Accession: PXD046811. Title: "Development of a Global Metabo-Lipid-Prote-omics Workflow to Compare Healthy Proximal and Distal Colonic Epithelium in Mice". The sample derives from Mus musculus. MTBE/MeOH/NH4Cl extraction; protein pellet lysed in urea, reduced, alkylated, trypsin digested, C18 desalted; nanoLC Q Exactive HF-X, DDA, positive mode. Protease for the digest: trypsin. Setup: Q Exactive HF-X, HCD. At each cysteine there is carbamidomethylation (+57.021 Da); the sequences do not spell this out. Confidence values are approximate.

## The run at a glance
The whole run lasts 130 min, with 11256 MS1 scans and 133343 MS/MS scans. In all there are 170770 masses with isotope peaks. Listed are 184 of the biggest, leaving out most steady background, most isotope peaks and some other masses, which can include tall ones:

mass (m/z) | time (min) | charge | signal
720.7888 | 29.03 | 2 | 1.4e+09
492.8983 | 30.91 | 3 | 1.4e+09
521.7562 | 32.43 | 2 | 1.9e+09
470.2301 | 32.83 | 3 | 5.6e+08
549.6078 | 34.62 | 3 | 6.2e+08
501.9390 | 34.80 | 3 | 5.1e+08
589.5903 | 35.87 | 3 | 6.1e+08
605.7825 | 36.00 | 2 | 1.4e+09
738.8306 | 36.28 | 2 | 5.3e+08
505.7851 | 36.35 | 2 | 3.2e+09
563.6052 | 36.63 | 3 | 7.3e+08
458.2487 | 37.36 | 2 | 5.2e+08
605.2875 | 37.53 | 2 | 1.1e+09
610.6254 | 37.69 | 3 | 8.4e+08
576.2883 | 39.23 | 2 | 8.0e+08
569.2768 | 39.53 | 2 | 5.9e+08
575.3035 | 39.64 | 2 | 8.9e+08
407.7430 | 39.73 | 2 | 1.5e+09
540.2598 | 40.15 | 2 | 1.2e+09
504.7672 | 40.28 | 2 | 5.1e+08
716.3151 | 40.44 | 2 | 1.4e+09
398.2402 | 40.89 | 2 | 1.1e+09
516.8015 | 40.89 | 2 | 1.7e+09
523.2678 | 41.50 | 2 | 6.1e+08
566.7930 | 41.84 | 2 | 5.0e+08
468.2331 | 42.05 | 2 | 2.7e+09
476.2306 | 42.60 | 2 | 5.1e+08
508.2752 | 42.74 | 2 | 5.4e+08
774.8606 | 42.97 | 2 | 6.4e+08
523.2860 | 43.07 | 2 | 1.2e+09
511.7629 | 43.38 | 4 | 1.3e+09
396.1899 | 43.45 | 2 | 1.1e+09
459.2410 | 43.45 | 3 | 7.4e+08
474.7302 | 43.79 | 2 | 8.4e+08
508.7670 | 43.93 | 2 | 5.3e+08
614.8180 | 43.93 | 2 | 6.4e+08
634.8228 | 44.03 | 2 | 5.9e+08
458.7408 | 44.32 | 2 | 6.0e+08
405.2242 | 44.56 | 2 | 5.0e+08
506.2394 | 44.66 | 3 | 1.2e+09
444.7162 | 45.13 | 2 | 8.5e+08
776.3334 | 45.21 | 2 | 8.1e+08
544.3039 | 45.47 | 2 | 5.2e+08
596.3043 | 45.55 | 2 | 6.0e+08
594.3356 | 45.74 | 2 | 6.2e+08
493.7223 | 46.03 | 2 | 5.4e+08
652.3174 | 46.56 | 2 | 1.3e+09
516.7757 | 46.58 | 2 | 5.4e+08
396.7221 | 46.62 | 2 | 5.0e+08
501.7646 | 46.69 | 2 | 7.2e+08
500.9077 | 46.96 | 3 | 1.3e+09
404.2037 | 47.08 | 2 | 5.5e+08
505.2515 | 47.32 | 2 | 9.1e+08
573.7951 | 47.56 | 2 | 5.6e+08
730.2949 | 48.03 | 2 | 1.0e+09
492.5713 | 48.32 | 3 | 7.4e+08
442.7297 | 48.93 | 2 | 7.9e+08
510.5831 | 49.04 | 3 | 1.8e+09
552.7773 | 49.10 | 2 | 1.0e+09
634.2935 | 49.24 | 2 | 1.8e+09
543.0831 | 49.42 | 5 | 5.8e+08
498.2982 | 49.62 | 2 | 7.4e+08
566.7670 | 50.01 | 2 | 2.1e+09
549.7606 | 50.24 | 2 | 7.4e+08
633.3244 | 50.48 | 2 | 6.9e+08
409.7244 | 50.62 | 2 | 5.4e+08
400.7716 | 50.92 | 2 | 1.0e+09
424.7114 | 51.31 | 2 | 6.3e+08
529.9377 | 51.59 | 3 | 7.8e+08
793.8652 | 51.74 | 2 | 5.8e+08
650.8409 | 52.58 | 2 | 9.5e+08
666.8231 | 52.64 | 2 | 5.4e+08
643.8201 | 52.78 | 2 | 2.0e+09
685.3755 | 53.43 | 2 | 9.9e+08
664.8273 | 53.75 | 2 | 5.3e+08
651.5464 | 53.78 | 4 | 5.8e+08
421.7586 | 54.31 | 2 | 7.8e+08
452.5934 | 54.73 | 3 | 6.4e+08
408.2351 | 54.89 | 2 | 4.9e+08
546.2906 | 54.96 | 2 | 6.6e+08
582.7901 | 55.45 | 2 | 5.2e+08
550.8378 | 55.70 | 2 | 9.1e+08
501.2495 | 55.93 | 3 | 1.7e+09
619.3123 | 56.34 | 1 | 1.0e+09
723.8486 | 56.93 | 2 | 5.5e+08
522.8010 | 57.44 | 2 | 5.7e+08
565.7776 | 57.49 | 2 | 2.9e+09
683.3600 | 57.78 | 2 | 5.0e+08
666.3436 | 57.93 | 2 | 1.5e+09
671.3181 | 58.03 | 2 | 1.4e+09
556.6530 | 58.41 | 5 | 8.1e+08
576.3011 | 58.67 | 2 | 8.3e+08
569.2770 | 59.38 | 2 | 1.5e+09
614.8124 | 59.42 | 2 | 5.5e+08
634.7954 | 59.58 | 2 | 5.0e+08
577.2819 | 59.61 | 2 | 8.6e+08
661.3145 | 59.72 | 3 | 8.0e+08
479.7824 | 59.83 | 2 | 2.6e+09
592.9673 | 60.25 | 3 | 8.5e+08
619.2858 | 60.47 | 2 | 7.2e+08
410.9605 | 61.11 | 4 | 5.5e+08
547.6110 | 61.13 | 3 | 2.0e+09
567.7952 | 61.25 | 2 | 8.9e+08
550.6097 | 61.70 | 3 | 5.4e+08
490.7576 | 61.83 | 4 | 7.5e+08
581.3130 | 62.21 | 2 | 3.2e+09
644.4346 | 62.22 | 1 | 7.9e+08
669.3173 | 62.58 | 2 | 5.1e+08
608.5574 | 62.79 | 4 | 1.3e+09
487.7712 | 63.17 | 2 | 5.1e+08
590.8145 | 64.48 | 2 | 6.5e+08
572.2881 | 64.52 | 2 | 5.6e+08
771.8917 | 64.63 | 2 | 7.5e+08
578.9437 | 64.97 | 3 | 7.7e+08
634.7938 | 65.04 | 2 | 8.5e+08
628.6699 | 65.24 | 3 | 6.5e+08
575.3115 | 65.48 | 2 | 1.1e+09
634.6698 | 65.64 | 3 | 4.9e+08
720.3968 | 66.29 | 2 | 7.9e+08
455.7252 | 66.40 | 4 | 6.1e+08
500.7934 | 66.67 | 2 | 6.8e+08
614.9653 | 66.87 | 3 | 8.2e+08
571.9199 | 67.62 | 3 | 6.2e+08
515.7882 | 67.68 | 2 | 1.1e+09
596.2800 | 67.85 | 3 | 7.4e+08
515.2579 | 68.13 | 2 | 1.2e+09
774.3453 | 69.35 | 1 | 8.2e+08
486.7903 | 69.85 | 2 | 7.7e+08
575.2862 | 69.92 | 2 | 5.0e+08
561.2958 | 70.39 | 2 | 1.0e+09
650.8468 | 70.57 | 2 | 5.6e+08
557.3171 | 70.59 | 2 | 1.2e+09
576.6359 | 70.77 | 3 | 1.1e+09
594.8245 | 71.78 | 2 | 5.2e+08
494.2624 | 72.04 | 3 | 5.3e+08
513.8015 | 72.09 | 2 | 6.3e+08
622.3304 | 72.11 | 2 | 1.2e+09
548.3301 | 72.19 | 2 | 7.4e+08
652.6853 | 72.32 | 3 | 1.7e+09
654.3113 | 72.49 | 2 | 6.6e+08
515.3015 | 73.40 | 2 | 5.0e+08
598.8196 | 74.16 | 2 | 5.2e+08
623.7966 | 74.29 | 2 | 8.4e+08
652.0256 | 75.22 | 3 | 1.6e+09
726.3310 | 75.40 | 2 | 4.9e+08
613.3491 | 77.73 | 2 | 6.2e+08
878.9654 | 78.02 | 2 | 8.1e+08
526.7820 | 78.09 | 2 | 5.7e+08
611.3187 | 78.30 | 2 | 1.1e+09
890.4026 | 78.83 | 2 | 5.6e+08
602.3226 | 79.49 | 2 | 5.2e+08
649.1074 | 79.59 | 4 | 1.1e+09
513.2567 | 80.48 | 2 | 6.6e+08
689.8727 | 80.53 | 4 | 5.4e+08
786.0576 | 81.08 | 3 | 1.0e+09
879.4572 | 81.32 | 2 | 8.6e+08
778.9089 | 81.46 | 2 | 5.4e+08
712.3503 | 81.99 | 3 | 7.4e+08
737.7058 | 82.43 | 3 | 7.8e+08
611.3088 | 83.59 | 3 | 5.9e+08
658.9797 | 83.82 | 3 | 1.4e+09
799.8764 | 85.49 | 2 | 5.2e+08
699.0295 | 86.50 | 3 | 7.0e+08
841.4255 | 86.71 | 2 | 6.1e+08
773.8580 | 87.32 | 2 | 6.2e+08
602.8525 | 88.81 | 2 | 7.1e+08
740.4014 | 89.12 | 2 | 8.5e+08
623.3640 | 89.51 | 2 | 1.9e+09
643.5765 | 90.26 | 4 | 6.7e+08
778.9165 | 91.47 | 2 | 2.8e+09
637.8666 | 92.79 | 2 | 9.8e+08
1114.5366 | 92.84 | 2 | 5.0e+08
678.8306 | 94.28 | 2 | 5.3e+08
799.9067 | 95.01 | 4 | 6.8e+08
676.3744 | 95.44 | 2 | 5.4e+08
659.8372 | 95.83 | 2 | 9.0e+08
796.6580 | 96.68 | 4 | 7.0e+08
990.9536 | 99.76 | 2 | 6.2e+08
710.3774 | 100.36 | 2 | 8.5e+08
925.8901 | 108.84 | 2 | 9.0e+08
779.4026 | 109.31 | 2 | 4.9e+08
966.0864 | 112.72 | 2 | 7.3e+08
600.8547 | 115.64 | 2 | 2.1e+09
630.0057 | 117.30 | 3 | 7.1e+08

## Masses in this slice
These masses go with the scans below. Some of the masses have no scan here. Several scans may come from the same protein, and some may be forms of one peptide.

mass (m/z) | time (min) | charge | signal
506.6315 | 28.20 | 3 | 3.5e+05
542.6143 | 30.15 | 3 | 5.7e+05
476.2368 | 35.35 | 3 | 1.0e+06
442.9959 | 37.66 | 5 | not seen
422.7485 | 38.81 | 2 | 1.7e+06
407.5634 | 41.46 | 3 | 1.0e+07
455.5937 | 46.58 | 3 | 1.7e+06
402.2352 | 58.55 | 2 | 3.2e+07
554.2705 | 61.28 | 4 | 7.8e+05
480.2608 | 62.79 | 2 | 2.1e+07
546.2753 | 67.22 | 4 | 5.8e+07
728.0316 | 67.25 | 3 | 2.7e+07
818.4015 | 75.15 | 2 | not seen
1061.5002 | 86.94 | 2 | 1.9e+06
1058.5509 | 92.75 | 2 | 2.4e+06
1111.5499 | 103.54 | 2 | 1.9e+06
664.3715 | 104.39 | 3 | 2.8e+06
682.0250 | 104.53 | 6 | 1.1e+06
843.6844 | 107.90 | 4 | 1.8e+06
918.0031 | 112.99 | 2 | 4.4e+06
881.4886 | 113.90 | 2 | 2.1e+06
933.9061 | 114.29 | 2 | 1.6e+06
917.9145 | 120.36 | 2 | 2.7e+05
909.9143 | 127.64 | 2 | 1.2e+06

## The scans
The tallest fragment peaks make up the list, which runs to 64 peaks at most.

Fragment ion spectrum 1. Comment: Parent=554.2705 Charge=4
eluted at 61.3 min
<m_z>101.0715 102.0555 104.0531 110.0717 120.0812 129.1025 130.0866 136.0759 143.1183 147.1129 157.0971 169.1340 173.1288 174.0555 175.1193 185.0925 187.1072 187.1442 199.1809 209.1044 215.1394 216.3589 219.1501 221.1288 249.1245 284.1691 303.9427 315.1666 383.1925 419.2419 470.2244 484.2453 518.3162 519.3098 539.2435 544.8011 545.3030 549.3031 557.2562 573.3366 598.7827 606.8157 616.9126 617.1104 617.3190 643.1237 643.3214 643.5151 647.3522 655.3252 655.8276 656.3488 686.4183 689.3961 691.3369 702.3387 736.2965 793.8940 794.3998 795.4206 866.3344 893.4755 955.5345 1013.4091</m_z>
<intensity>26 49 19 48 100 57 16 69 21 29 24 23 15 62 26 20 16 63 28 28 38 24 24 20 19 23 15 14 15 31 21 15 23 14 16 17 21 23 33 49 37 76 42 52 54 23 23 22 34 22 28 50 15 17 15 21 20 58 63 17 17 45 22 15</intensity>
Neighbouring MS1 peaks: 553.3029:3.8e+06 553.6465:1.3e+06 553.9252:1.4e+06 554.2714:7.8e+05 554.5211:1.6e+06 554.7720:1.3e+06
Rank 1: SPVADSAGW[+31.9898]VDVDKETLQHK
Estimated probability: 40%
Lower-ranked matches: other (prob. 60%)
Protein: Sulfide:quinone oxidoreductase, mitochondrial (Sqor, Q9R112), if the peptide is right
Assigned peaks:
Imm-Q	101.0715
Imm-E	102.0555
Imm-H	110.0717
y1-H2O	129.1025
y1-NH3	130.0866
y1	147.1129
a2	157.0971
b2	185.0925
y2	284.1691
internal-PVAD	383.1925
b5	470.2244
b6-H2O	539.2435
y9^2	549.3031
b6	557.2562
y10^2	606.8157
y11^2	656.3488
y13^2	793.8940
y13^2 13C	794.3998

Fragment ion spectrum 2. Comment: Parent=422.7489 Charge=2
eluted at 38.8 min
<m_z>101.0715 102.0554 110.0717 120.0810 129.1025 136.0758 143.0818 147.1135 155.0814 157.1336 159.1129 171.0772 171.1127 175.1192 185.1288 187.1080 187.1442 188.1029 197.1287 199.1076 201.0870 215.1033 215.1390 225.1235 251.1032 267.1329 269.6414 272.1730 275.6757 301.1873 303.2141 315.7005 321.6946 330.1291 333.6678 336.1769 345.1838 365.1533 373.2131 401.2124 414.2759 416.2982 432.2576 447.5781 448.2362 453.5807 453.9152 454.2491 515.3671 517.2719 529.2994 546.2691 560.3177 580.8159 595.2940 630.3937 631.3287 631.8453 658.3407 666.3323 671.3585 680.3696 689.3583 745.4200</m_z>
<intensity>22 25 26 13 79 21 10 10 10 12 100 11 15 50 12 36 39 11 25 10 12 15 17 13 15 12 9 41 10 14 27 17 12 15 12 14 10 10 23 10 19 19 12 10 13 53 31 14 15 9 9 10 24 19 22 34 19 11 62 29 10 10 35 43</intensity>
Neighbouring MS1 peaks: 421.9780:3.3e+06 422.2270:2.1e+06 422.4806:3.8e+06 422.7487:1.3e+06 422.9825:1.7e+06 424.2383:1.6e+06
Rank 1: EAEVLKR
Estimated probability: 50%
Lower-ranked matches: VEAEIKR (prob. 25%); VAELEKR (prob. 10%); other (prob. 15%)
Protein: Nuclear antigen Sp100 (Sp100, F6WL90), if the peptide is right
Assigned peaks, taking the likeliest candidate:
a1	102.0554
y1	175.1192
b2	201.0870
y2	303.2141
b3	330.1291
y3	416.2982
y4	515.3671

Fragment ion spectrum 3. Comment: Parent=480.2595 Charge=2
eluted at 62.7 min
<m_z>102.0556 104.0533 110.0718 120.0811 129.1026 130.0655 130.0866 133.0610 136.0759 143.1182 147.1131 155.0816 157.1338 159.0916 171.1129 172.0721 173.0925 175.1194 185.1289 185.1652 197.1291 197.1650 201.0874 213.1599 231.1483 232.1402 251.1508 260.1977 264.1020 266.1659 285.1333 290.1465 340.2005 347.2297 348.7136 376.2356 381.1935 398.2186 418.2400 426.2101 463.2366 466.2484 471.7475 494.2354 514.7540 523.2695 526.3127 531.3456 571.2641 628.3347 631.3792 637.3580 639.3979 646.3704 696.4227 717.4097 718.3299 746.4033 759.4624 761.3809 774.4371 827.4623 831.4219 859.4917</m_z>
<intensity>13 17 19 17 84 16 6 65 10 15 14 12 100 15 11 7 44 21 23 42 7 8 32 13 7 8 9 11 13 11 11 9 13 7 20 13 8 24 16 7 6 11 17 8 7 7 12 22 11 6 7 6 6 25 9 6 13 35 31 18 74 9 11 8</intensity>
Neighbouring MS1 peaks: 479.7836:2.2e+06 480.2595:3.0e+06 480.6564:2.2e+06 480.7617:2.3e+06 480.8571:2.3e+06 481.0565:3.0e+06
Rank 1: KLFHLGMN
Estimated probability: 99%
Protein: Sulfide:quinone oxidoreductase, mitochondrial (Sqor, Q9R112)
Assigned peaks:
Imm-M	104.0533
Imm-H	110.0718
Imm-F	120.0811
y1	133.0610
y2	264.1020
b6-NH3^2	340.2005
b6^2	348.7136
internal-LFH	398.2186
precursor-NH3^2	471.7475
b4	526.3127
y5	571.2641
b5	639.3979
b6	696.4227
y6	718.3299
b7	827.4623
y7	831.4219

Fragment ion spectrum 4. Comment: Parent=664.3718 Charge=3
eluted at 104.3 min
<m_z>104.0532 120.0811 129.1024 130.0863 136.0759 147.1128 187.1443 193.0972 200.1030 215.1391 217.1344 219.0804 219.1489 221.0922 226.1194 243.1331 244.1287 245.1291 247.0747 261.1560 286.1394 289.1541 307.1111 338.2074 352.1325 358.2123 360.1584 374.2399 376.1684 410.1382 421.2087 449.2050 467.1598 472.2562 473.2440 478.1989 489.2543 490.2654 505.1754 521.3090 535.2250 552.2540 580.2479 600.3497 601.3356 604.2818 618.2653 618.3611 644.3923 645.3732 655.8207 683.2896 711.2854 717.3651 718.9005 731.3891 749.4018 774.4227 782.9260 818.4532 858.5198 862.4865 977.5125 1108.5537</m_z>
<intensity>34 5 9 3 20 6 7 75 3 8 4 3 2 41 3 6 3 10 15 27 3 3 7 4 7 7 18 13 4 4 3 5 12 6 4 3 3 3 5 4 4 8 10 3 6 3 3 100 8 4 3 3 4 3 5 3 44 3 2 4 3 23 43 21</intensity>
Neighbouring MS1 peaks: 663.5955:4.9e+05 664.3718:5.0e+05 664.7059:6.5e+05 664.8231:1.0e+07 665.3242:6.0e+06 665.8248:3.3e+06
Rank 1: ELLAQFSSGSLTLPMLKR
Estimated probability: 90%
Protein: Epiplakin (Eppk1, Q8R0W0)
Assigned peaks:
Imm-M	104.0532
Imm-F	120.0811
a2	215.1391
b2	243.1331
b3-H2O	338.2074
y9-NH3^2	521.3090
y5	644.3923
y12^2	645.3732
y13^2	718.9005
y14-NH3^2	774.4227
y14^2	782.9260
y15^2	818.4532
y7	858.5198
Apparently also in the isolation window: GYMDLMPFINK [z=2] - y1 147.1128, b2 221.0922, y2 261.1560, b3 352.1325, y3 374.2399, b4 467.1598, b5 580.2479, y5 618.3611, b6 711.2854, y6 749.4018, y7 862.4865, y8 977.5125, y9 1108.5537

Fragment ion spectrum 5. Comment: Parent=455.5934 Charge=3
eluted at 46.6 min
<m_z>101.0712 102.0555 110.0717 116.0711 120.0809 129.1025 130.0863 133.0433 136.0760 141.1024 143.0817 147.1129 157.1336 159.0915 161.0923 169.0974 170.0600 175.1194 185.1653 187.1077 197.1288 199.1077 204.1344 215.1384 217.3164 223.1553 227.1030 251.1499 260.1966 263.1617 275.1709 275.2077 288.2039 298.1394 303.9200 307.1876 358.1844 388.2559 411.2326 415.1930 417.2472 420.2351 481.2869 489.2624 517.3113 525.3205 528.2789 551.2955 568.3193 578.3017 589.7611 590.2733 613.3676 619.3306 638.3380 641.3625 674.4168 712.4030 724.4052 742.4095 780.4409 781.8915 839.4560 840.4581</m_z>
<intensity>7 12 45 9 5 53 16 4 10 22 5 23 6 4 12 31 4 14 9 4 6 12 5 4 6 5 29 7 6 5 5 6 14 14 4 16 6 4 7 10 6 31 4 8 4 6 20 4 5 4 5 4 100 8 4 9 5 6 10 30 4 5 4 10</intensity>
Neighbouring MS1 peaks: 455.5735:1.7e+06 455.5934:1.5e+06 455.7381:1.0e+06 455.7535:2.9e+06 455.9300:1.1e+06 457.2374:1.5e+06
Rank 1: REELLAQHLAGK
Estimated probability: 99%
Protein: Epiplakin (Eppk1, Q8R0W0)
Assigned peaks:
Imm-Q	101.0712
Imm-E	102.0555
Imm-H	110.0717
y1-H2O	129.1025
y1-NH3	130.0863
y1	147.1129
y2-NH3	187.1077
y2	204.1344
y5^2	263.1617
y3	275.1709
y4	388.2559
b3	415.1930
b8^2	489.2624
y5	525.3205
b4	528.2789
b5	641.3625
b6	712.4030
y7	724.4052
b7	840.4581
Apparently also in the isolation window: APEPVEIR [z=2] - b2 169.0974, y1 175.1194, y2 288.2039, b3 298.1394, y3 417.2472, y5 613.3676, y6 742.4095

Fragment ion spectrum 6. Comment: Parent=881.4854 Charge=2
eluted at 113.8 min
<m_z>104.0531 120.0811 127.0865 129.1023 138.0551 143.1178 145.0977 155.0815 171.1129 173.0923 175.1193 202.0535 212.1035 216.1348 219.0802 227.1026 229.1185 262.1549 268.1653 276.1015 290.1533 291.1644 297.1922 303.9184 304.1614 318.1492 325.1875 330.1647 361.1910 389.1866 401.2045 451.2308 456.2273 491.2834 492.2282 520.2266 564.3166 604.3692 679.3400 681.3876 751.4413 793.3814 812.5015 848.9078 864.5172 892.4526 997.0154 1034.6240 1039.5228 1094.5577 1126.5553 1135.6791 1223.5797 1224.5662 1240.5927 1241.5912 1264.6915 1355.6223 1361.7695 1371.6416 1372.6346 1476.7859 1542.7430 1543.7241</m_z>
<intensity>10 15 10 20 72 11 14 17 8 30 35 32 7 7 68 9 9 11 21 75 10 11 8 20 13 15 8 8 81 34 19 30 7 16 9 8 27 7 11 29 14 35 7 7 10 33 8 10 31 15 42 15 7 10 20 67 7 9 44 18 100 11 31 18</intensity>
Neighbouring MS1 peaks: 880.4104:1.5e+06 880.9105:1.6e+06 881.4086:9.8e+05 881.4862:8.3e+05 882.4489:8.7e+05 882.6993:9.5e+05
Rank 1: ATIDPETGLLFLSLSKG
Estimated probability: 99%
Protein: Epiplakin (Eppk1, Q8R0W0)
Assigned peaks:
Imm-F	120.0811
a2	145.0977
b2-H2O	155.0815
b2	173.0923
b3-H2O	268.1653
y3	291.1644
internal-TID	330.1647
b4	401.2045
y5	491.2834
y6	604.3692
y13^2	681.3876
y7	751.4413
y8	864.5172
y10	1034.6240
y11	1135.6791
y13	1361.7695
y14	1476.7859

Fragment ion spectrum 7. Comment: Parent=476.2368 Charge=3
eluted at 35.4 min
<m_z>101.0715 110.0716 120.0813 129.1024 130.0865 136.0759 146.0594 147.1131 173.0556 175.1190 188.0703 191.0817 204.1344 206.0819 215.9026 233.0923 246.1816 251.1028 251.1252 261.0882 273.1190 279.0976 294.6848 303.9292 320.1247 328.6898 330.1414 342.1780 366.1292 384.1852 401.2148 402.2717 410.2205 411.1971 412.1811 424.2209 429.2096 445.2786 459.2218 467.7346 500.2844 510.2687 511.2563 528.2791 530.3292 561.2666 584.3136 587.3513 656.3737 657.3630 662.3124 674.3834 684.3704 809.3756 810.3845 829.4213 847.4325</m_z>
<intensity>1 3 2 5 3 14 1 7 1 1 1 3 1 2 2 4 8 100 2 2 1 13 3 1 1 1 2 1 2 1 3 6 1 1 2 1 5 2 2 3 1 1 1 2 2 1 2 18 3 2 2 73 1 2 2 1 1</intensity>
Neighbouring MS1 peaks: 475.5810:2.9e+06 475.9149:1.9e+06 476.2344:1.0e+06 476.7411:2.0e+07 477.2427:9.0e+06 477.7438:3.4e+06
Rank 1: DGSPREDPQGALGK
Estimated probability: 90%
Protein: Epiplakin (Eppk1, Q8R0W0)
Assigned peaks:
Imm-Q	101.0715
y1-H2O	129.1024
y1-NH3	130.0865
y1	147.1131
b2	173.0556
y2	204.1344
y5	445.2786
y11^2	584.3136
Apparently also in the isolation window: DYSGQGVVK [z=2] - y2 246.1816, b2 279.0976, b3 366.1292, y4 402.2717, y5 530.3292, y6 587.3513, y7 674.3834

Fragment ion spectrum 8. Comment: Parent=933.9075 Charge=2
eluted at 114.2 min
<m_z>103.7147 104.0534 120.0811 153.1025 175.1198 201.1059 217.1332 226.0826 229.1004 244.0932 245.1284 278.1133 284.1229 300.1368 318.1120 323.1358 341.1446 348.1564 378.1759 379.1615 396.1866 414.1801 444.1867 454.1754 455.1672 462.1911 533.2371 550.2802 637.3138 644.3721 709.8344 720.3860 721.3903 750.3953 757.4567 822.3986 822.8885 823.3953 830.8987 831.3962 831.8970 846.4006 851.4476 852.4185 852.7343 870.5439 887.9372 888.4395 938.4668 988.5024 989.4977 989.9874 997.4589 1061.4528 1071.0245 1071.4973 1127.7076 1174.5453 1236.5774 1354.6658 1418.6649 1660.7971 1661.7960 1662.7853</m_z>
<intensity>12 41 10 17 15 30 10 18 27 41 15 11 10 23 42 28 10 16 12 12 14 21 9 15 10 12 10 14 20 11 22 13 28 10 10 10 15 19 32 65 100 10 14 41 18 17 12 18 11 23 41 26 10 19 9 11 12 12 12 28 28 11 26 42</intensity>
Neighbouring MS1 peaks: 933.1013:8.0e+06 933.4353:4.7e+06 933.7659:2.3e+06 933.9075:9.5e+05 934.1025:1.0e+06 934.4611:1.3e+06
Rank 1: ADMMPFLYW[+31.9898]NM[+15.9949]MLR
Estimated probability: 20%
Lower-ranked matches: ADMMPFLYW[+31.9898]NMM[+15.9949]LR (prob. 15%); other (prob. 65%)
Protein: Sulfide:quinone oxidoreductase, mitochondrial (Sqor, Q9R112), if the peptide is right
Assigned peaks, taking the likeliest candidate:
Imm-M	104.0534
Imm-F	120.0811
y1	175.1198
b3	318.1120
y10^2	709.8344
y7-CH4SO	997.4589
y7	1061.4528
y8	1174.5453
y10-CH4SO	1354.6658
y10	1418.6649

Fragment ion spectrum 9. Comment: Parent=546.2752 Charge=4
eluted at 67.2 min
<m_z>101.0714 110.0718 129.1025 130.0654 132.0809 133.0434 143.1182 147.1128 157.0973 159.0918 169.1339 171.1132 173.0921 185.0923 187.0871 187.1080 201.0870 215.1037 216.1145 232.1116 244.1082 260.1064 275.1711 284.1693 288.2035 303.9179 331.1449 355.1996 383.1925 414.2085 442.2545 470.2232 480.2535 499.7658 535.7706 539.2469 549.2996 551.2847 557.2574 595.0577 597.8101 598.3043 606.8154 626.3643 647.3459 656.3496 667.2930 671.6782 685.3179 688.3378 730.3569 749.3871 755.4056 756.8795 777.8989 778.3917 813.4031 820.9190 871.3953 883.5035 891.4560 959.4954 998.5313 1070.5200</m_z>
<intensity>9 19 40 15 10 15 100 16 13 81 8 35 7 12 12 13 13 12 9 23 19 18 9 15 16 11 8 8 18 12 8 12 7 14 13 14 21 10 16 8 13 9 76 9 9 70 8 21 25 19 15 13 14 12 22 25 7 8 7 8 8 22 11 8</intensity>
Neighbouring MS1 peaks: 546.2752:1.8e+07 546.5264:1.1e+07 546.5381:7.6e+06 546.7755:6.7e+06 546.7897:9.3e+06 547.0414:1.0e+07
Rank 1: SPVADSAGWVDVDKETLQHK
Estimated probability: 99%
Protein: Sulfide:quinone oxidoreductase, mitochondrial (Sqor, Q9R112)
Assigned peaks:
Imm-Q	101.0714
Imm-H	110.0718
y1-H2O	129.1025
y1	147.1128
a2	157.0973
Imm-W	159.0918
b2	185.0923
internal-VD-CO	187.1080
internal-VD	215.1037
internal-GW-CO	216.1145
internal-GW	244.1082
y2	284.1693
b4	355.1996
internal-PVAD	383.1925
y7^2	442.2545
b5	470.2232
internal-TLQH	480.2535
y8^2	499.7658
b6-H2O	539.2469
y9^2	549.2996
b6	557.2574
y10-H2O^2	597.8101
y10-NH3^2	598.3043
y10^2	606.8154
y5	626.3643
y11-H2O^2	647.3459
y11^2	656.3496
b8	685.3179
y12^2	749.3871
y6	755.4056
y13^2	777.8989
b9	871.3953
y7	883.5035
y8	998.5313
Apparently also in the isolation window: AVCVLKGDGPVQGTIHFEQK [z=4] - b2 171.1132, y2 275.1711, b3 331.1449, y4 551.2847, y5 688.3378, y8 959.4954

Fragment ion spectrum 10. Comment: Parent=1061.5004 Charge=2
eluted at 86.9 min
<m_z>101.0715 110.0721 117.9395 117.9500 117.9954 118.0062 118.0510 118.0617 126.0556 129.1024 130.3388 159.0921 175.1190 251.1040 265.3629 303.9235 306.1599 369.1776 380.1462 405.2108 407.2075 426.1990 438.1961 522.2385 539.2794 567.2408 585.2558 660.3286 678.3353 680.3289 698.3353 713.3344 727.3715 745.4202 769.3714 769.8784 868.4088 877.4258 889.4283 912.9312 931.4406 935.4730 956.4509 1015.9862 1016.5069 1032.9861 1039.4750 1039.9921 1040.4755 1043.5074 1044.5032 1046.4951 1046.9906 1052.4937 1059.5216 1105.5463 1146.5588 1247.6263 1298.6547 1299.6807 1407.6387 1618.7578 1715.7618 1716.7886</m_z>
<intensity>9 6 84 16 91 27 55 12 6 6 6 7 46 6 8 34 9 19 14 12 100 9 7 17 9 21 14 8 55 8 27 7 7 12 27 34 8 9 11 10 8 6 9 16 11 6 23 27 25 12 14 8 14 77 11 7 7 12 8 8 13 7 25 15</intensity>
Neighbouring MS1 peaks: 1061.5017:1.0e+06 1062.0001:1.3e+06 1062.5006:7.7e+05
Rank 1: [-17.0265]-QVSASELCTSGILDRDTMR
Estimated probability: 99%
Protein: Epiplakin (Eppk1, Q8R0W0)
Assigned peaks:
Imm-Q	101.0715
y1	175.1190
y2	306.1599
b4	369.1776
y3	407.2075
b5-H2O	438.1961
y4	522.2385
b6-H2O	567.2408
b6	585.2558
y5-H2O	660.3286
y5	678.3353
b7-H2O	680.3289
b7	698.3353
y13^2	769.3714
y13^2 13C	769.8784
y15-H2O^2	868.4088
y7-NH3	889.4283
y16^2	912.9312
y17^2	956.4509
precursor-H2O^2	1052.4937
y9-NH3	1059.5216
y10-NH3	1146.5588
y12-NH3	1407.6387

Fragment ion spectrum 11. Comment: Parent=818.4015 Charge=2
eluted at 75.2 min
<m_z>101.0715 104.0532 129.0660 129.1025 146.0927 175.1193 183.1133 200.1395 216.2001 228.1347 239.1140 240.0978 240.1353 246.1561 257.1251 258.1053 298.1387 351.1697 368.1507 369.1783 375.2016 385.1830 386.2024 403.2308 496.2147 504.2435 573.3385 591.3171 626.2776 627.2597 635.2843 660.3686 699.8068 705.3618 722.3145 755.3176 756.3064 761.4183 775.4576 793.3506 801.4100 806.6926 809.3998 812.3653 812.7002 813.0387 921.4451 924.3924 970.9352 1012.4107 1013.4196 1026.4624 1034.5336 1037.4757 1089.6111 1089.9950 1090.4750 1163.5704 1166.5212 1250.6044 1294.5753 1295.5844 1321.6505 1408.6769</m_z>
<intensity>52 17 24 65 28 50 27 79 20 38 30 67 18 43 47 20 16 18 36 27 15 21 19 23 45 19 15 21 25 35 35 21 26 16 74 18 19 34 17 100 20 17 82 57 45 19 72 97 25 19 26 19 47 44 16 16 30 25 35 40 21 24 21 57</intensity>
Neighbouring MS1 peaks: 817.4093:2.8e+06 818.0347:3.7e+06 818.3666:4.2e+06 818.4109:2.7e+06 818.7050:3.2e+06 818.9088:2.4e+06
Rank 1: QVSASELCTSGILDR
Estimated probability: 99%
Protein: Epiplakin (Eppk1, Q8R0W0)
Assigned peaks:
a1	101.0715
y1	175.1193
a2	200.1395
b2	228.1347
b3-NH3	298.1387
b4-NH3	369.1783
b4	386.2024
y3	403.2308
y5	573.3385
y6	660.3686
y7	761.4183
precursor-H2O^2	809.3998
y8	921.4451
y9	1034.5336
y10	1163.5704
y11	1250.6044
y12	1321.6505
y13	1408.6769
Apparently also in the isolation window: QQQQMEQEKQELMASMEEAR [z=3] - y2 246.1561, b2 257.1251, y3 375.2016, b3 385.1830, y4 504.2435, y5 635.2843, y6 722.3145, y7 793.3506, y8 924.3924, y9 1037.4757, y10 1166.5212, y11 1294.5753

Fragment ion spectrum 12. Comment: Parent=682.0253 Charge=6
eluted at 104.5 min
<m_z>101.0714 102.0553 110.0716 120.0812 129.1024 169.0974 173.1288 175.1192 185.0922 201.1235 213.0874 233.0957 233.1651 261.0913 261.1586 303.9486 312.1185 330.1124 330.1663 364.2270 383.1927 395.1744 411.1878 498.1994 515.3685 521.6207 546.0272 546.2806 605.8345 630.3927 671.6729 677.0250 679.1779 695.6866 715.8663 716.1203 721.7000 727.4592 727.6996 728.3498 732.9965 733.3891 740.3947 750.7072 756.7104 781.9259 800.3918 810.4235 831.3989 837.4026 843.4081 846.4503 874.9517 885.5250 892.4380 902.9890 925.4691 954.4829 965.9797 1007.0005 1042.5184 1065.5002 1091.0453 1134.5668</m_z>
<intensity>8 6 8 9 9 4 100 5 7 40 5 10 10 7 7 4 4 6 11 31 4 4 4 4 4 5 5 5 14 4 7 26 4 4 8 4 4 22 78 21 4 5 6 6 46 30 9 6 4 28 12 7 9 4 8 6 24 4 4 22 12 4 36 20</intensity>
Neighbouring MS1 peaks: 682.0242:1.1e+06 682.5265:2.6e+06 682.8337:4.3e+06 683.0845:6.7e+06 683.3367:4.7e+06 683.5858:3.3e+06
Rank 1: QEAVFEILDKPGETHVIPYEMLHVTPPMSAPDVLKR
Estimated probability: 60%
Lower-ranked matches: other (prob. 40%)
Protein: Sulfide:quinone oxidoreductase, mitochondrial (Sqor, Q9R112), if the peptide is right
Assigned peaks:
a1	101.0714
Imm-E	102.0553
Imm-H	110.0716
Imm-F	120.0812
y1	175.1192
b3-NH3	312.1185
y6^2	364.2270
internal-APDV	383.1927
b4-NH3	411.1878
y4	515.3685
y11^2	605.8345
y5	630.3927
precursor-NH3^6	679.1779
y6	727.4592
y19^3	727.6996
b7-NH3	800.3918
y8	885.5250
y18^2	1042.5184
y19^2	1091.0453

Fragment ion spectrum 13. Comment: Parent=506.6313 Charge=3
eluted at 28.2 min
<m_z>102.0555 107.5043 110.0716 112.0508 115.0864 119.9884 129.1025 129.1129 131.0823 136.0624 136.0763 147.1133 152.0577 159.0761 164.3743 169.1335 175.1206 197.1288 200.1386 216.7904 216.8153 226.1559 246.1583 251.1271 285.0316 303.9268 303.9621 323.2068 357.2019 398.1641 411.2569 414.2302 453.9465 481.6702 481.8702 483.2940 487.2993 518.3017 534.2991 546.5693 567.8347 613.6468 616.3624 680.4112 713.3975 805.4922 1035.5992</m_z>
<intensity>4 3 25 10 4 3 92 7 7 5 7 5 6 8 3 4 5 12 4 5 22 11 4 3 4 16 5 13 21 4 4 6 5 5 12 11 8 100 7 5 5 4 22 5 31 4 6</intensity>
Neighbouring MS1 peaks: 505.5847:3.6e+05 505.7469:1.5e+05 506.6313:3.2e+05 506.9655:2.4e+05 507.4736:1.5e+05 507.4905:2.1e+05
Rank 1: SAKPVPPKPESKPR
Estimated probability: 99%
Protein: High mobility group nucleosome-binding domain-containing protein 3 (Hmgn3, Q9DCB1)
Assigned peaks:
Imm-E	102.0555
Imm-R	129.1129
a2	131.0823
b2	159.0761
internal-PV-CO	169.1335
y1	175.1206
internal-PV	197.1288
internal-AK	200.1386
internal-KP	226.1559
internal-PPK	323.2068
y6^2	357.2019
y12^3	453.9465
b5	483.2940
y4	487.2993
y9^2	518.3017
y10^2	567.8347
y11^2	616.3624
y12^2	680.4112
y6	713.3975
b8	805.4922
y9	1035.5992

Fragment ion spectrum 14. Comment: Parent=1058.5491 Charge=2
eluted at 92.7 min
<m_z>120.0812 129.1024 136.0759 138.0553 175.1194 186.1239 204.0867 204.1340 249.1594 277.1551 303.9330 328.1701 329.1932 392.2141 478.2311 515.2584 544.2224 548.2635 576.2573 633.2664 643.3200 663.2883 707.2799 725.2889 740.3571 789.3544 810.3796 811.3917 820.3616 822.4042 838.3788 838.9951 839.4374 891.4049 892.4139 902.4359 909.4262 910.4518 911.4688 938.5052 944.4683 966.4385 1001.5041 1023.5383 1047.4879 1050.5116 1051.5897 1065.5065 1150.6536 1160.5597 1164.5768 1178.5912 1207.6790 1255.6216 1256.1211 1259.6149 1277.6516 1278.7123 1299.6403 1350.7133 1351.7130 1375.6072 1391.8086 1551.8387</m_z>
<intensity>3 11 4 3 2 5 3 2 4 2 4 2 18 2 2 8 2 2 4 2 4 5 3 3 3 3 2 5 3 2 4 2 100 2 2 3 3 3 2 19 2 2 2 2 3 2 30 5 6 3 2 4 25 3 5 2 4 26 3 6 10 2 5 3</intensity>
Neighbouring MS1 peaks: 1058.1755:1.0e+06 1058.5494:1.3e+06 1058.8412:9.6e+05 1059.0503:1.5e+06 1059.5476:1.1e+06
Rank 1: YLGGSSCIAGVLVPVQGEPGR
Estimated probability: 99%
Protein: Epiplakin (Eppk1, Q8R0W0)
Assigned peaks:
Imm-Y	136.0759
y1	175.1194
a2	249.1594
b2	277.1551
y3	329.1932
b5	478.2311
y5	515.2584
y6	643.3200
b7-H2O	707.2799
b7	725.2889
a8	810.3796
b8-H2O	820.3616
y8-NH3	822.4042
b8	838.3788
y8	839.4374
b9-H2O	891.4049
b9-H2O 13C	892.4139
b9	909.4262
y19-H2O^2	911.4688
y9	938.5052
b10	966.4385
b11-H2O	1047.4879
y10	1051.5897
b11	1065.5065
y11	1150.6536
b12	1178.5912
y12	1207.6790
b13	1277.6516
y13	1278.7123
y14	1391.8086
y15	1551.8387

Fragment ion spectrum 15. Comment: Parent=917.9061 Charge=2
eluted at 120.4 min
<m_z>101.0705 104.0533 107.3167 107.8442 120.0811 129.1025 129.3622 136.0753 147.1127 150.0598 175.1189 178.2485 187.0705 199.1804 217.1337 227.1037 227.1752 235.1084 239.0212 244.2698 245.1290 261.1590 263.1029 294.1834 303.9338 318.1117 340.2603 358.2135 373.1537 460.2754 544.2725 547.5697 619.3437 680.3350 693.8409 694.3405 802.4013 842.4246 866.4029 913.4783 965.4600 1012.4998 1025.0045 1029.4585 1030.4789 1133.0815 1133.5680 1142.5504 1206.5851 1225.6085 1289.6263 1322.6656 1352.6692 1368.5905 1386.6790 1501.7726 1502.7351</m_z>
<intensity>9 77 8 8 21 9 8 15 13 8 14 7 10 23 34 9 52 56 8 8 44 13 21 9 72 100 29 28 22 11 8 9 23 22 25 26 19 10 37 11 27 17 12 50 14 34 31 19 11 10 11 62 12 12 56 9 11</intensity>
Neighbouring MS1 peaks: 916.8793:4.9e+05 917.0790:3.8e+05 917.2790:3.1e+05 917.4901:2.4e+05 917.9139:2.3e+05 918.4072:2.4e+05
Rank 1: ADMMPFLYWNM[+15.9949]MLR
Estimated probability: 45%
Lower-ranked matches: ADMMPFLYWNMM[+15.9949]LR (prob. 40%)
Protein: Sulfide:quinone oxidoreductase, mitochondrial (Sqor, Q9R112)
Assigned peaks, taking the likeliest candidate:
Imm-M	104.0533
Imm-F	120.0811
Imm-Y	136.0753
y1	175.1189
b2	187.0705
b3	318.1117
internal-PFL	358.2135
y5	680.3350
y10^2	693.8409
y10^2 13C	694.3405
y6-CH4SO	802.4013
y6	866.4029
y7	1029.4585
y8	1142.5504
y9	1289.6263
y10-CH4SO	1322.6656
y10	1386.6790

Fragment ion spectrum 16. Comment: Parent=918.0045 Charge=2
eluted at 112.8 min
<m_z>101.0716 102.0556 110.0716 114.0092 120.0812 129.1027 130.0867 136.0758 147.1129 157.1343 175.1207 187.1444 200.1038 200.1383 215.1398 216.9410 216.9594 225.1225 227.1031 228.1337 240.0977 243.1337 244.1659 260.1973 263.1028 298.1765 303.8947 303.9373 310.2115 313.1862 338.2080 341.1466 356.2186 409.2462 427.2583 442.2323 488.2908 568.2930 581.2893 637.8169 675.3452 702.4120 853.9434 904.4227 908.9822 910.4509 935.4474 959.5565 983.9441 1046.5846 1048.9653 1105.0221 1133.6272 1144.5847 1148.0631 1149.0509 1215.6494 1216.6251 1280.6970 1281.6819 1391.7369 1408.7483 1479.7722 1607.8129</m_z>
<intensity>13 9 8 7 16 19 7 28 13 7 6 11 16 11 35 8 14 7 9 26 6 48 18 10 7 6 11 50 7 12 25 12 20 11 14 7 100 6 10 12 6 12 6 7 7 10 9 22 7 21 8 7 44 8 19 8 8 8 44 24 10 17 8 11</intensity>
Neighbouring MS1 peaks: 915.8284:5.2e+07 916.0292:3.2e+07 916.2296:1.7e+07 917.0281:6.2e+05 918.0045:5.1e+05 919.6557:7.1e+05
Against scan 4, this peptide measures about 156.10 Da lighter. Recurring here: that scan's b2. Moved by the same mass: scan 4's y5 to 488.2908 (y4 here), y7 to 702.4120 (y6 here).
Rank 1: ELLAQFSSGSLTLPMLK
Estimated probability: 99%
Protein: Epiplakin (Eppk1, Q8R0W0)
Assigned peaks:
Imm-Q	101.0716
a1	102.0556
Imm-F	120.0812
y1-H2O	129.1027
y1-NH3	130.0867
y1	147.1129
internal-AQ	200.1038
a2	215.1398
b2-H2O	225.1225
b2	243.1337
y2	260.1973
internal-LAQ	313.1862
b3-H2O	338.2080
b3	356.2186
b4-H2O	409.2462
b4	427.2583
y4	488.2908
y6	702.4120
y9	959.5565
y10	1046.5846
y11	1133.6272
b12-H2O	1216.6251
y12	1280.6970
y13-NH3	1391.7369
y13	1408.7483
y14	1479.7722

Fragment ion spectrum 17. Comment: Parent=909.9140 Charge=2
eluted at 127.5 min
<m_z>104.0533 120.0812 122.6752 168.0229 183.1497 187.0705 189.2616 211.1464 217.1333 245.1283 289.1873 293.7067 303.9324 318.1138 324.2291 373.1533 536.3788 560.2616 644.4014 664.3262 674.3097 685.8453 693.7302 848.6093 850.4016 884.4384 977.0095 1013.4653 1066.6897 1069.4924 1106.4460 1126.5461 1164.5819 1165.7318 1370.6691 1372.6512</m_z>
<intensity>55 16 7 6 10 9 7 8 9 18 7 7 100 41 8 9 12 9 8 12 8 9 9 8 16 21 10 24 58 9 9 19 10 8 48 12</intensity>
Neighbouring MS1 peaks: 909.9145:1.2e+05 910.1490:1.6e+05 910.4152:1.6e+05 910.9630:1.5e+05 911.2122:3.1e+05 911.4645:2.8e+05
Rank 1: ADMMPFLYWNMMLR
Estimated probability: 99%
Protein: Sulfide:quinone oxidoreductase, mitochondrial (Sqor, Q9R112)
Assigned peaks:
Imm-M	104.0533
Imm-F	120.0812
b2	187.0705
b3	318.1138
y5	664.3262
y10^2	685.8453
y6	850.4016
y7	1013.4653
y8	1126.5461
y10	1370.6691

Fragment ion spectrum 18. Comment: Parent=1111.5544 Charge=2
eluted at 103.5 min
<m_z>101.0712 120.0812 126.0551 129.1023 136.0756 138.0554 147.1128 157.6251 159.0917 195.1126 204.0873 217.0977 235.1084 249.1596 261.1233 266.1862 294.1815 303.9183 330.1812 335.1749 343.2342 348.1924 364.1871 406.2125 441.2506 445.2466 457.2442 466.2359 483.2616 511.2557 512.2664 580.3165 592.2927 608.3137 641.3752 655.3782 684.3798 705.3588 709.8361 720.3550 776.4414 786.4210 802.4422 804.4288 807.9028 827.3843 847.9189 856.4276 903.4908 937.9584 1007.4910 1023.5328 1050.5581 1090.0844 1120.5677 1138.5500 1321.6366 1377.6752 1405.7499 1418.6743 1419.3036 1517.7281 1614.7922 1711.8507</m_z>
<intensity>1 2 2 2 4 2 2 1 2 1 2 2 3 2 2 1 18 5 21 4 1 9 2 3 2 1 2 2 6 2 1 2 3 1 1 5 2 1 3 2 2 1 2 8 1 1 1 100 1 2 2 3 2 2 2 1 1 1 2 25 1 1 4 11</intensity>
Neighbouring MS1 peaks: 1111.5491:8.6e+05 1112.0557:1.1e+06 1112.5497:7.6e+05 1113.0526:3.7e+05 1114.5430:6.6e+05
Rank 1: FSLYPPVPGQESSLQWAGMK
Estimated probability: 99%
Protein: Small ribosomal subunit protein uS11m (Mrps11, Q9DCA2)
Assigned peaks:
Imm-Q	101.0712
Imm-F	120.0812
y1-H2O	129.1023
Imm-Y	136.0756
y1	147.1128
Imm-W	159.0917
internal-PP	195.1126
b2-H2O	217.0977
b2	235.1084
y2-NH3	261.1233
internal-PPV	294.1815
b3-H2O	330.1812
y3	335.1749
b3	348.1924
internal-SLY	364.1871
y4	406.2125
internal-YPPV	457.2442
a4	483.2616
b4	511.2557
a5	580.3165
y5	592.2927
b5	608.3137
b6	705.3588
y13^2	709.8361
y6	720.3550
b7-H2O	786.4210
b7	804.4288
y15^2	807.9028
y16-NH3^2	847.9189
y16^2	856.4276
y17^2	937.9584
y9	1007.4910
y13	1418.6743
y14	1517.7281
y15	1614.7922
y16	1711.8507

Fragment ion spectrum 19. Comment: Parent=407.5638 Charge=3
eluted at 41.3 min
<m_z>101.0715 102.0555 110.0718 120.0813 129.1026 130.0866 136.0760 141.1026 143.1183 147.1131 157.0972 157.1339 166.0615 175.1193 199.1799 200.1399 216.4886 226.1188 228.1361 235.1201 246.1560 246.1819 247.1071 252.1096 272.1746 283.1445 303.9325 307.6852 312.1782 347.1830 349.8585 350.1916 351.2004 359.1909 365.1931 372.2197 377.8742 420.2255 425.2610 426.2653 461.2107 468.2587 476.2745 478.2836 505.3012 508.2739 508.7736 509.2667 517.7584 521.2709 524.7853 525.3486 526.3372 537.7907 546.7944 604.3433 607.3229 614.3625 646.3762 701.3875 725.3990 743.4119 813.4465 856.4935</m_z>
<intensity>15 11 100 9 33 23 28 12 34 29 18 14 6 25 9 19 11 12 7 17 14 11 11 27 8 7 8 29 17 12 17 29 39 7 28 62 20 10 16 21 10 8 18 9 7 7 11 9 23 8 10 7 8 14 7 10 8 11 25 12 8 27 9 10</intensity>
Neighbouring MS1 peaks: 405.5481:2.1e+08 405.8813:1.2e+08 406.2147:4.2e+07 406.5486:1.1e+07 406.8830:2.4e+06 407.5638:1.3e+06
Rank 1: HNLIEVRPDK
Estimated probability: 99%
Protein: Sulfide:quinone oxidoreductase, mitochondrial (Sqor, Q9R112)
Assigned peaks:
Imm-E	102.0555
Imm-H	110.0718
y1-H2O	129.1026
y1-NH3	130.0866
y1	147.1131
b2	252.1096
y5^2	307.6852
b3-H2O	347.1830
y3	359.1909
b3	365.1931
internal-VRPD	468.2587
b4	478.2836
b9^2	537.7907
b5	607.3229
y5	614.3625
y6-H2O	725.3990
y6	743.4119
y7	856.4935

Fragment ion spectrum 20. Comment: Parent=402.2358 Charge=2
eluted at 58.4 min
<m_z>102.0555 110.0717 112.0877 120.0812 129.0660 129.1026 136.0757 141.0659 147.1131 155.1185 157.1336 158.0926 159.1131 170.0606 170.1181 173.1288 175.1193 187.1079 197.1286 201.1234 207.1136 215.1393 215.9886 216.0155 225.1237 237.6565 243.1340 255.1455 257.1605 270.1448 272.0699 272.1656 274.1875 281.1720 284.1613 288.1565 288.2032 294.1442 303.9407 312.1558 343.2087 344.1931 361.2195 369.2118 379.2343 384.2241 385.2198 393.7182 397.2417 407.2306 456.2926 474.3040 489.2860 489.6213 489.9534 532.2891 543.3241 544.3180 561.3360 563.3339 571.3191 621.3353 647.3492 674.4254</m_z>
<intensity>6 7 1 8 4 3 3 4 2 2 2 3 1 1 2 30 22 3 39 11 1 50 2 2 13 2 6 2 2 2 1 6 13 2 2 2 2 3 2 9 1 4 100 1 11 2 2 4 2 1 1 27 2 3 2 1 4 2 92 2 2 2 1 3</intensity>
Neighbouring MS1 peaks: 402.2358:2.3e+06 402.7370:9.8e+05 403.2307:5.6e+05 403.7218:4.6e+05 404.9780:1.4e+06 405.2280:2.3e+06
Rank 1: ELSLSVR
Estimated probability: 95%
Protein: Sulfide:quinone oxidoreductase, mitochondrial (Sqor, Q9R112)
Assigned peaks:
a1	102.0555
Imm-R-NH3	112.0877
y1-NH3	158.0926
internal-SV-CO	159.1131
internal-LS-CO	173.1288
y1	175.1193
internal-SV	187.1079
internal-LS	201.1234
a2	215.1393
b2-H2O	225.1237
y4^2	237.6565
b2	243.1340
y2-NH3	257.1605
internal-SLS-H2O	270.1448
y5-H2O^2	272.1656
y2	274.1875
y5^2	281.1720
internal-SLS	288.1565
b3-H2O	312.1558
y3-H2O	343.2087
y3-NH3	344.1931
y3	361.2195
precursor-NH3^2	393.7182
y4-H2O	456.2926
y4	474.3040
y5-H2O	543.3241
y5	561.3360
y6	674.4254

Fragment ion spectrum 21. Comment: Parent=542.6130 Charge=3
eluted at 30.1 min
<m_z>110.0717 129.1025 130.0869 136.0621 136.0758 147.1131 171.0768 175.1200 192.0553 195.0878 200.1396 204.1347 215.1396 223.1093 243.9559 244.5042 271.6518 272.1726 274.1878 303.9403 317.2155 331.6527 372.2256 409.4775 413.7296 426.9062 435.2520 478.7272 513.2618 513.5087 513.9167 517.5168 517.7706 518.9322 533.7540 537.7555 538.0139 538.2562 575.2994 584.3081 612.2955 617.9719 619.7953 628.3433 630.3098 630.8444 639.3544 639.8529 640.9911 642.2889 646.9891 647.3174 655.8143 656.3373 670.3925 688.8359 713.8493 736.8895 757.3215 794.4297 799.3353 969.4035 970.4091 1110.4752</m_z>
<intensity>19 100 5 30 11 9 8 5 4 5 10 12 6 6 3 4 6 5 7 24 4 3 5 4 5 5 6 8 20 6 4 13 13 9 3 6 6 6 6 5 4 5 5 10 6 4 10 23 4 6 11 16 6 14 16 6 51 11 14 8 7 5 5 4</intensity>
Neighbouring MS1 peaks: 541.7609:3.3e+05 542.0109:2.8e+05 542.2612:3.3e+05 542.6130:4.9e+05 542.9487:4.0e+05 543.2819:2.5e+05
Relative to scan 7, the neutral mass is about 199.13 Da heavier. The peaks in common include scan 7's y1, y2 and y11^2.
Rank 1: AKDGSPREDPQGALGK
Estimated probability: 99%
Protein: Epiplakin (Eppk1, Q8R0W0)
Assigned peaks:
y1-H2O	129.1025
y1-NH3	130.0869
y1	147.1131
b2	200.1396
y2	204.1347
y3	317.2155
b9^2	478.7272
y15^3	518.9322
b6-H2O	538.2562
y11-H2O^2	575.2994
y11^2	584.3081
b12^2	619.7953
y13^2	656.3373
y7	670.3925
y14^2	713.8493

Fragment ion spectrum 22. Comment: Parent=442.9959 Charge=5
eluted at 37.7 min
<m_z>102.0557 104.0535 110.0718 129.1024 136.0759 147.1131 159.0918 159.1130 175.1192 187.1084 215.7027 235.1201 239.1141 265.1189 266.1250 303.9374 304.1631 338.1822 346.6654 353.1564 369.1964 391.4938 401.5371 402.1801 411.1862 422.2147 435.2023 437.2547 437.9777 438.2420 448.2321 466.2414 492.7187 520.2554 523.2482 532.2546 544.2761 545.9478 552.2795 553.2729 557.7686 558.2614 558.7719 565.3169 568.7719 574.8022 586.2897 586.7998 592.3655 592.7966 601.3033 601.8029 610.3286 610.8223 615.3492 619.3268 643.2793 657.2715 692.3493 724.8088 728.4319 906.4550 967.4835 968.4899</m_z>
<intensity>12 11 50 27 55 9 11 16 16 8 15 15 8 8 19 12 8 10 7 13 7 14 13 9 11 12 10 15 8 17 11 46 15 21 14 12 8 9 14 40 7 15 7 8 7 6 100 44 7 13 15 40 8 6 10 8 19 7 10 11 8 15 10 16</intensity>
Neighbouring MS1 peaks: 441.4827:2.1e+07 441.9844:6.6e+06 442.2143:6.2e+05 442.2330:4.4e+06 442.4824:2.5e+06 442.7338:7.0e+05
Rank 1: HQHMHDRDDLYAEQMER
Estimated probability: 99%
Protein: FACT complex subunit SPT16 (Supt16h, Q920B9)
Assigned peaks:
Imm-E	102.0557
Imm-M	104.0535
Imm-H	110.0718
Imm-Y	136.0759
y1	175.1192
b2	266.1250
y2	304.1631
b9^3	391.4938
y3	435.2023
b10^2	643.2793
b11^2	724.8088
Apparently also in the isolation window: HTNLVPHGTEKDVYR [z=4] - b2 239.1141, y2 338.1822, b3 353.1564, y3 437.2547, b4 466.2414, y4 552.2795, y8 967.4835

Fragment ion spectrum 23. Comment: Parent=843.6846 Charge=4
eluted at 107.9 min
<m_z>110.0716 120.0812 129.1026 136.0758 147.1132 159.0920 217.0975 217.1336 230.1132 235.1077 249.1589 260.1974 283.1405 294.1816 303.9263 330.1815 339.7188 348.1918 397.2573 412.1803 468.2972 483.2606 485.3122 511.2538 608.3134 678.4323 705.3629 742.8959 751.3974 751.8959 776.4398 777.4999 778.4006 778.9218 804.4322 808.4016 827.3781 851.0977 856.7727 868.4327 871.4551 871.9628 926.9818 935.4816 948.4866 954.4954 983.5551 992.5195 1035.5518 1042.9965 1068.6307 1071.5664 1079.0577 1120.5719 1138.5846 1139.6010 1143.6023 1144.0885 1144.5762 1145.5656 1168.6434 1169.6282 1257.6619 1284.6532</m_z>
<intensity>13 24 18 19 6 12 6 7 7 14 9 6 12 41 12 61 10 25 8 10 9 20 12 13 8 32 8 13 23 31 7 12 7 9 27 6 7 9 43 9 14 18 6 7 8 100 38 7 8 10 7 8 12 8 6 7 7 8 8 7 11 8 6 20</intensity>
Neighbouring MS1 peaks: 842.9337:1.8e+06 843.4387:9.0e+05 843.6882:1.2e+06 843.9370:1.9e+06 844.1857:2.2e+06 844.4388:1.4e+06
Compared with scan 18, this peptide measures about 1149.62 Da heavier. Shared peaks include that scan's b2, b3, b4, b5, b6, b7 and y1. Moved by the same mass, divided by the ion's charge: scan 18's y13^2 to 1284.6532 (y23^2 here).
Rank 1: FSLYPPVPGQESSLQWAGMKFEDVPIAHIK
Estimated probability: 99%
Protein: Small ribosomal subunit protein uS11m (Mrps11, Q9DCA2)
Assigned peaks:
Imm-H	110.0716
Imm-F	120.0812
y1-H2O	129.1026
Imm-Y	136.0758
y1	147.1132
Imm-W	159.0920
b2-H2O	217.0975
b2	235.1077
y2	260.1974
internal-PGQ	283.1405
internal-PPV	294.1816
b3-H2O	330.1815
y6^2	339.7188
b3	348.1918
y3	397.2573
internal-PGQE	412.1803
y4	468.2972
a4	483.2606
b4	511.2538
b5	608.3134
y6	678.4323
b6	705.3629
y13^2	742.8959
a7	776.4398
y7	777.4999
b7	804.4322
y23^3	856.7727
y15^2	871.4551
y15^2 13C	871.9628
y16-NH3^2	926.9818
y16^2	935.4816
y26^3	954.4954
y18^2	1035.5518
y19^2	1079.0577
y20^2	1143.6023
y10	1168.6434
y23^2	1284.6532

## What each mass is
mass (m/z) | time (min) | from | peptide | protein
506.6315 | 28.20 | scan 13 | SAKPVPPKPESKPR | Hmgn3
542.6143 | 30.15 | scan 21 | AKDGSPREDPQGALGK | Eppk1
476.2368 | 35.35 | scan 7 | DGSPREDPQGALGK | Eppk1
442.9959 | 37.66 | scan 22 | HQHMHDRDDLYAEQMER | Supt16h
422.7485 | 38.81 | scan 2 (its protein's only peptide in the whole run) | EAEVLKR (uncertain) | Sp100, if the peptide is right (rests on one peptide)
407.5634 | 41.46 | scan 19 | HNLIEVRPDK | Sqor
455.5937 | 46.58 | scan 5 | REELLAQHLAGK | Eppk1
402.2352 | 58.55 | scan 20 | ELSLSVR | Sqor
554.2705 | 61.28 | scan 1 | SPVADSAGW[+31.9898]VDVDKETLQHK (only a guess) | Sqor, if the peptide is right
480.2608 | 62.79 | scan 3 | KLFHLGMN | Sqor
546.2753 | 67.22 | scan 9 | SPVADSAGWVDVDKETLQHK | Sqor
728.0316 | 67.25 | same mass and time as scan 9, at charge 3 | SPVADSAGWVDVDKETLQHK | Sqor
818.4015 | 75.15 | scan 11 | QVSASELCTSGILDR | Eppk1
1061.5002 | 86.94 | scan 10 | [-17.0265]-QVSASELCTSGILDRDTMR | Eppk1
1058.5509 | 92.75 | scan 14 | YLGGSSCIAGVLVPVQGEPGR | Eppk1
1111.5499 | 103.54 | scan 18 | FSLYPPVPGQESSLQWAGMK | Mrps11
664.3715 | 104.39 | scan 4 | ELLAQFSSGSLTLPMLKR | Eppk1
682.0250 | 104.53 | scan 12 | QEAVFEILDKPGETHVIPYEMLHVTPPMSAPDVLKR (uncertain) | Sqor, if the peptide is right
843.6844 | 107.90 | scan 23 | FSLYPPVPGQESSLQWAGMKFEDVPIAHIK | Mrps11
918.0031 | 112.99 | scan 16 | ELLAQFSSGSLTLPMLK | Eppk1
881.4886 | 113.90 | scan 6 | ATIDPETGLLFLSLSKG | Eppk1
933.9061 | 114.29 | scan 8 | ADMMPFLYW[+31.9898]NM[+15.9949]MLR (only a guess) | Sqor, if the peptide is right
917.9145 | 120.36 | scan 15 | ADMMPFLYWNM[+15.9949]MLR (site uncertain) | Sqor
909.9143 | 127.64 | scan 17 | ADMMPFLYWNMMLR | Sqor

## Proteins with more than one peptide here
- Scans 3, 9, 15, 17, 19 and 20: 5 peptides of Sulfide:quinone oxidoreductase, mitochondrial (Sqor, Q9R112). These scans cover residues 95-101, 261-270, 307-326, 419-432 and 443-450 of its 450 residues. Scans 1, 8 and 12 may belong here too.
- Scans 4, 5, 6, 7, 10, 11, 14, 16 and 21: 9 peptides of Epiplakin (Eppk1, Q8R0W0). These scans cover residues 2552-2569, 2660-2671, 2703-2721, 2742-2762, 6109-6124 and 6532-6548 of its 6548 residues.
- Scans 18 and 23: 2 peptides of Small ribosomal subunit protein uS11m (Mrps11, Q9DCA2). These scans cover residues 57-86 of its 191 residues.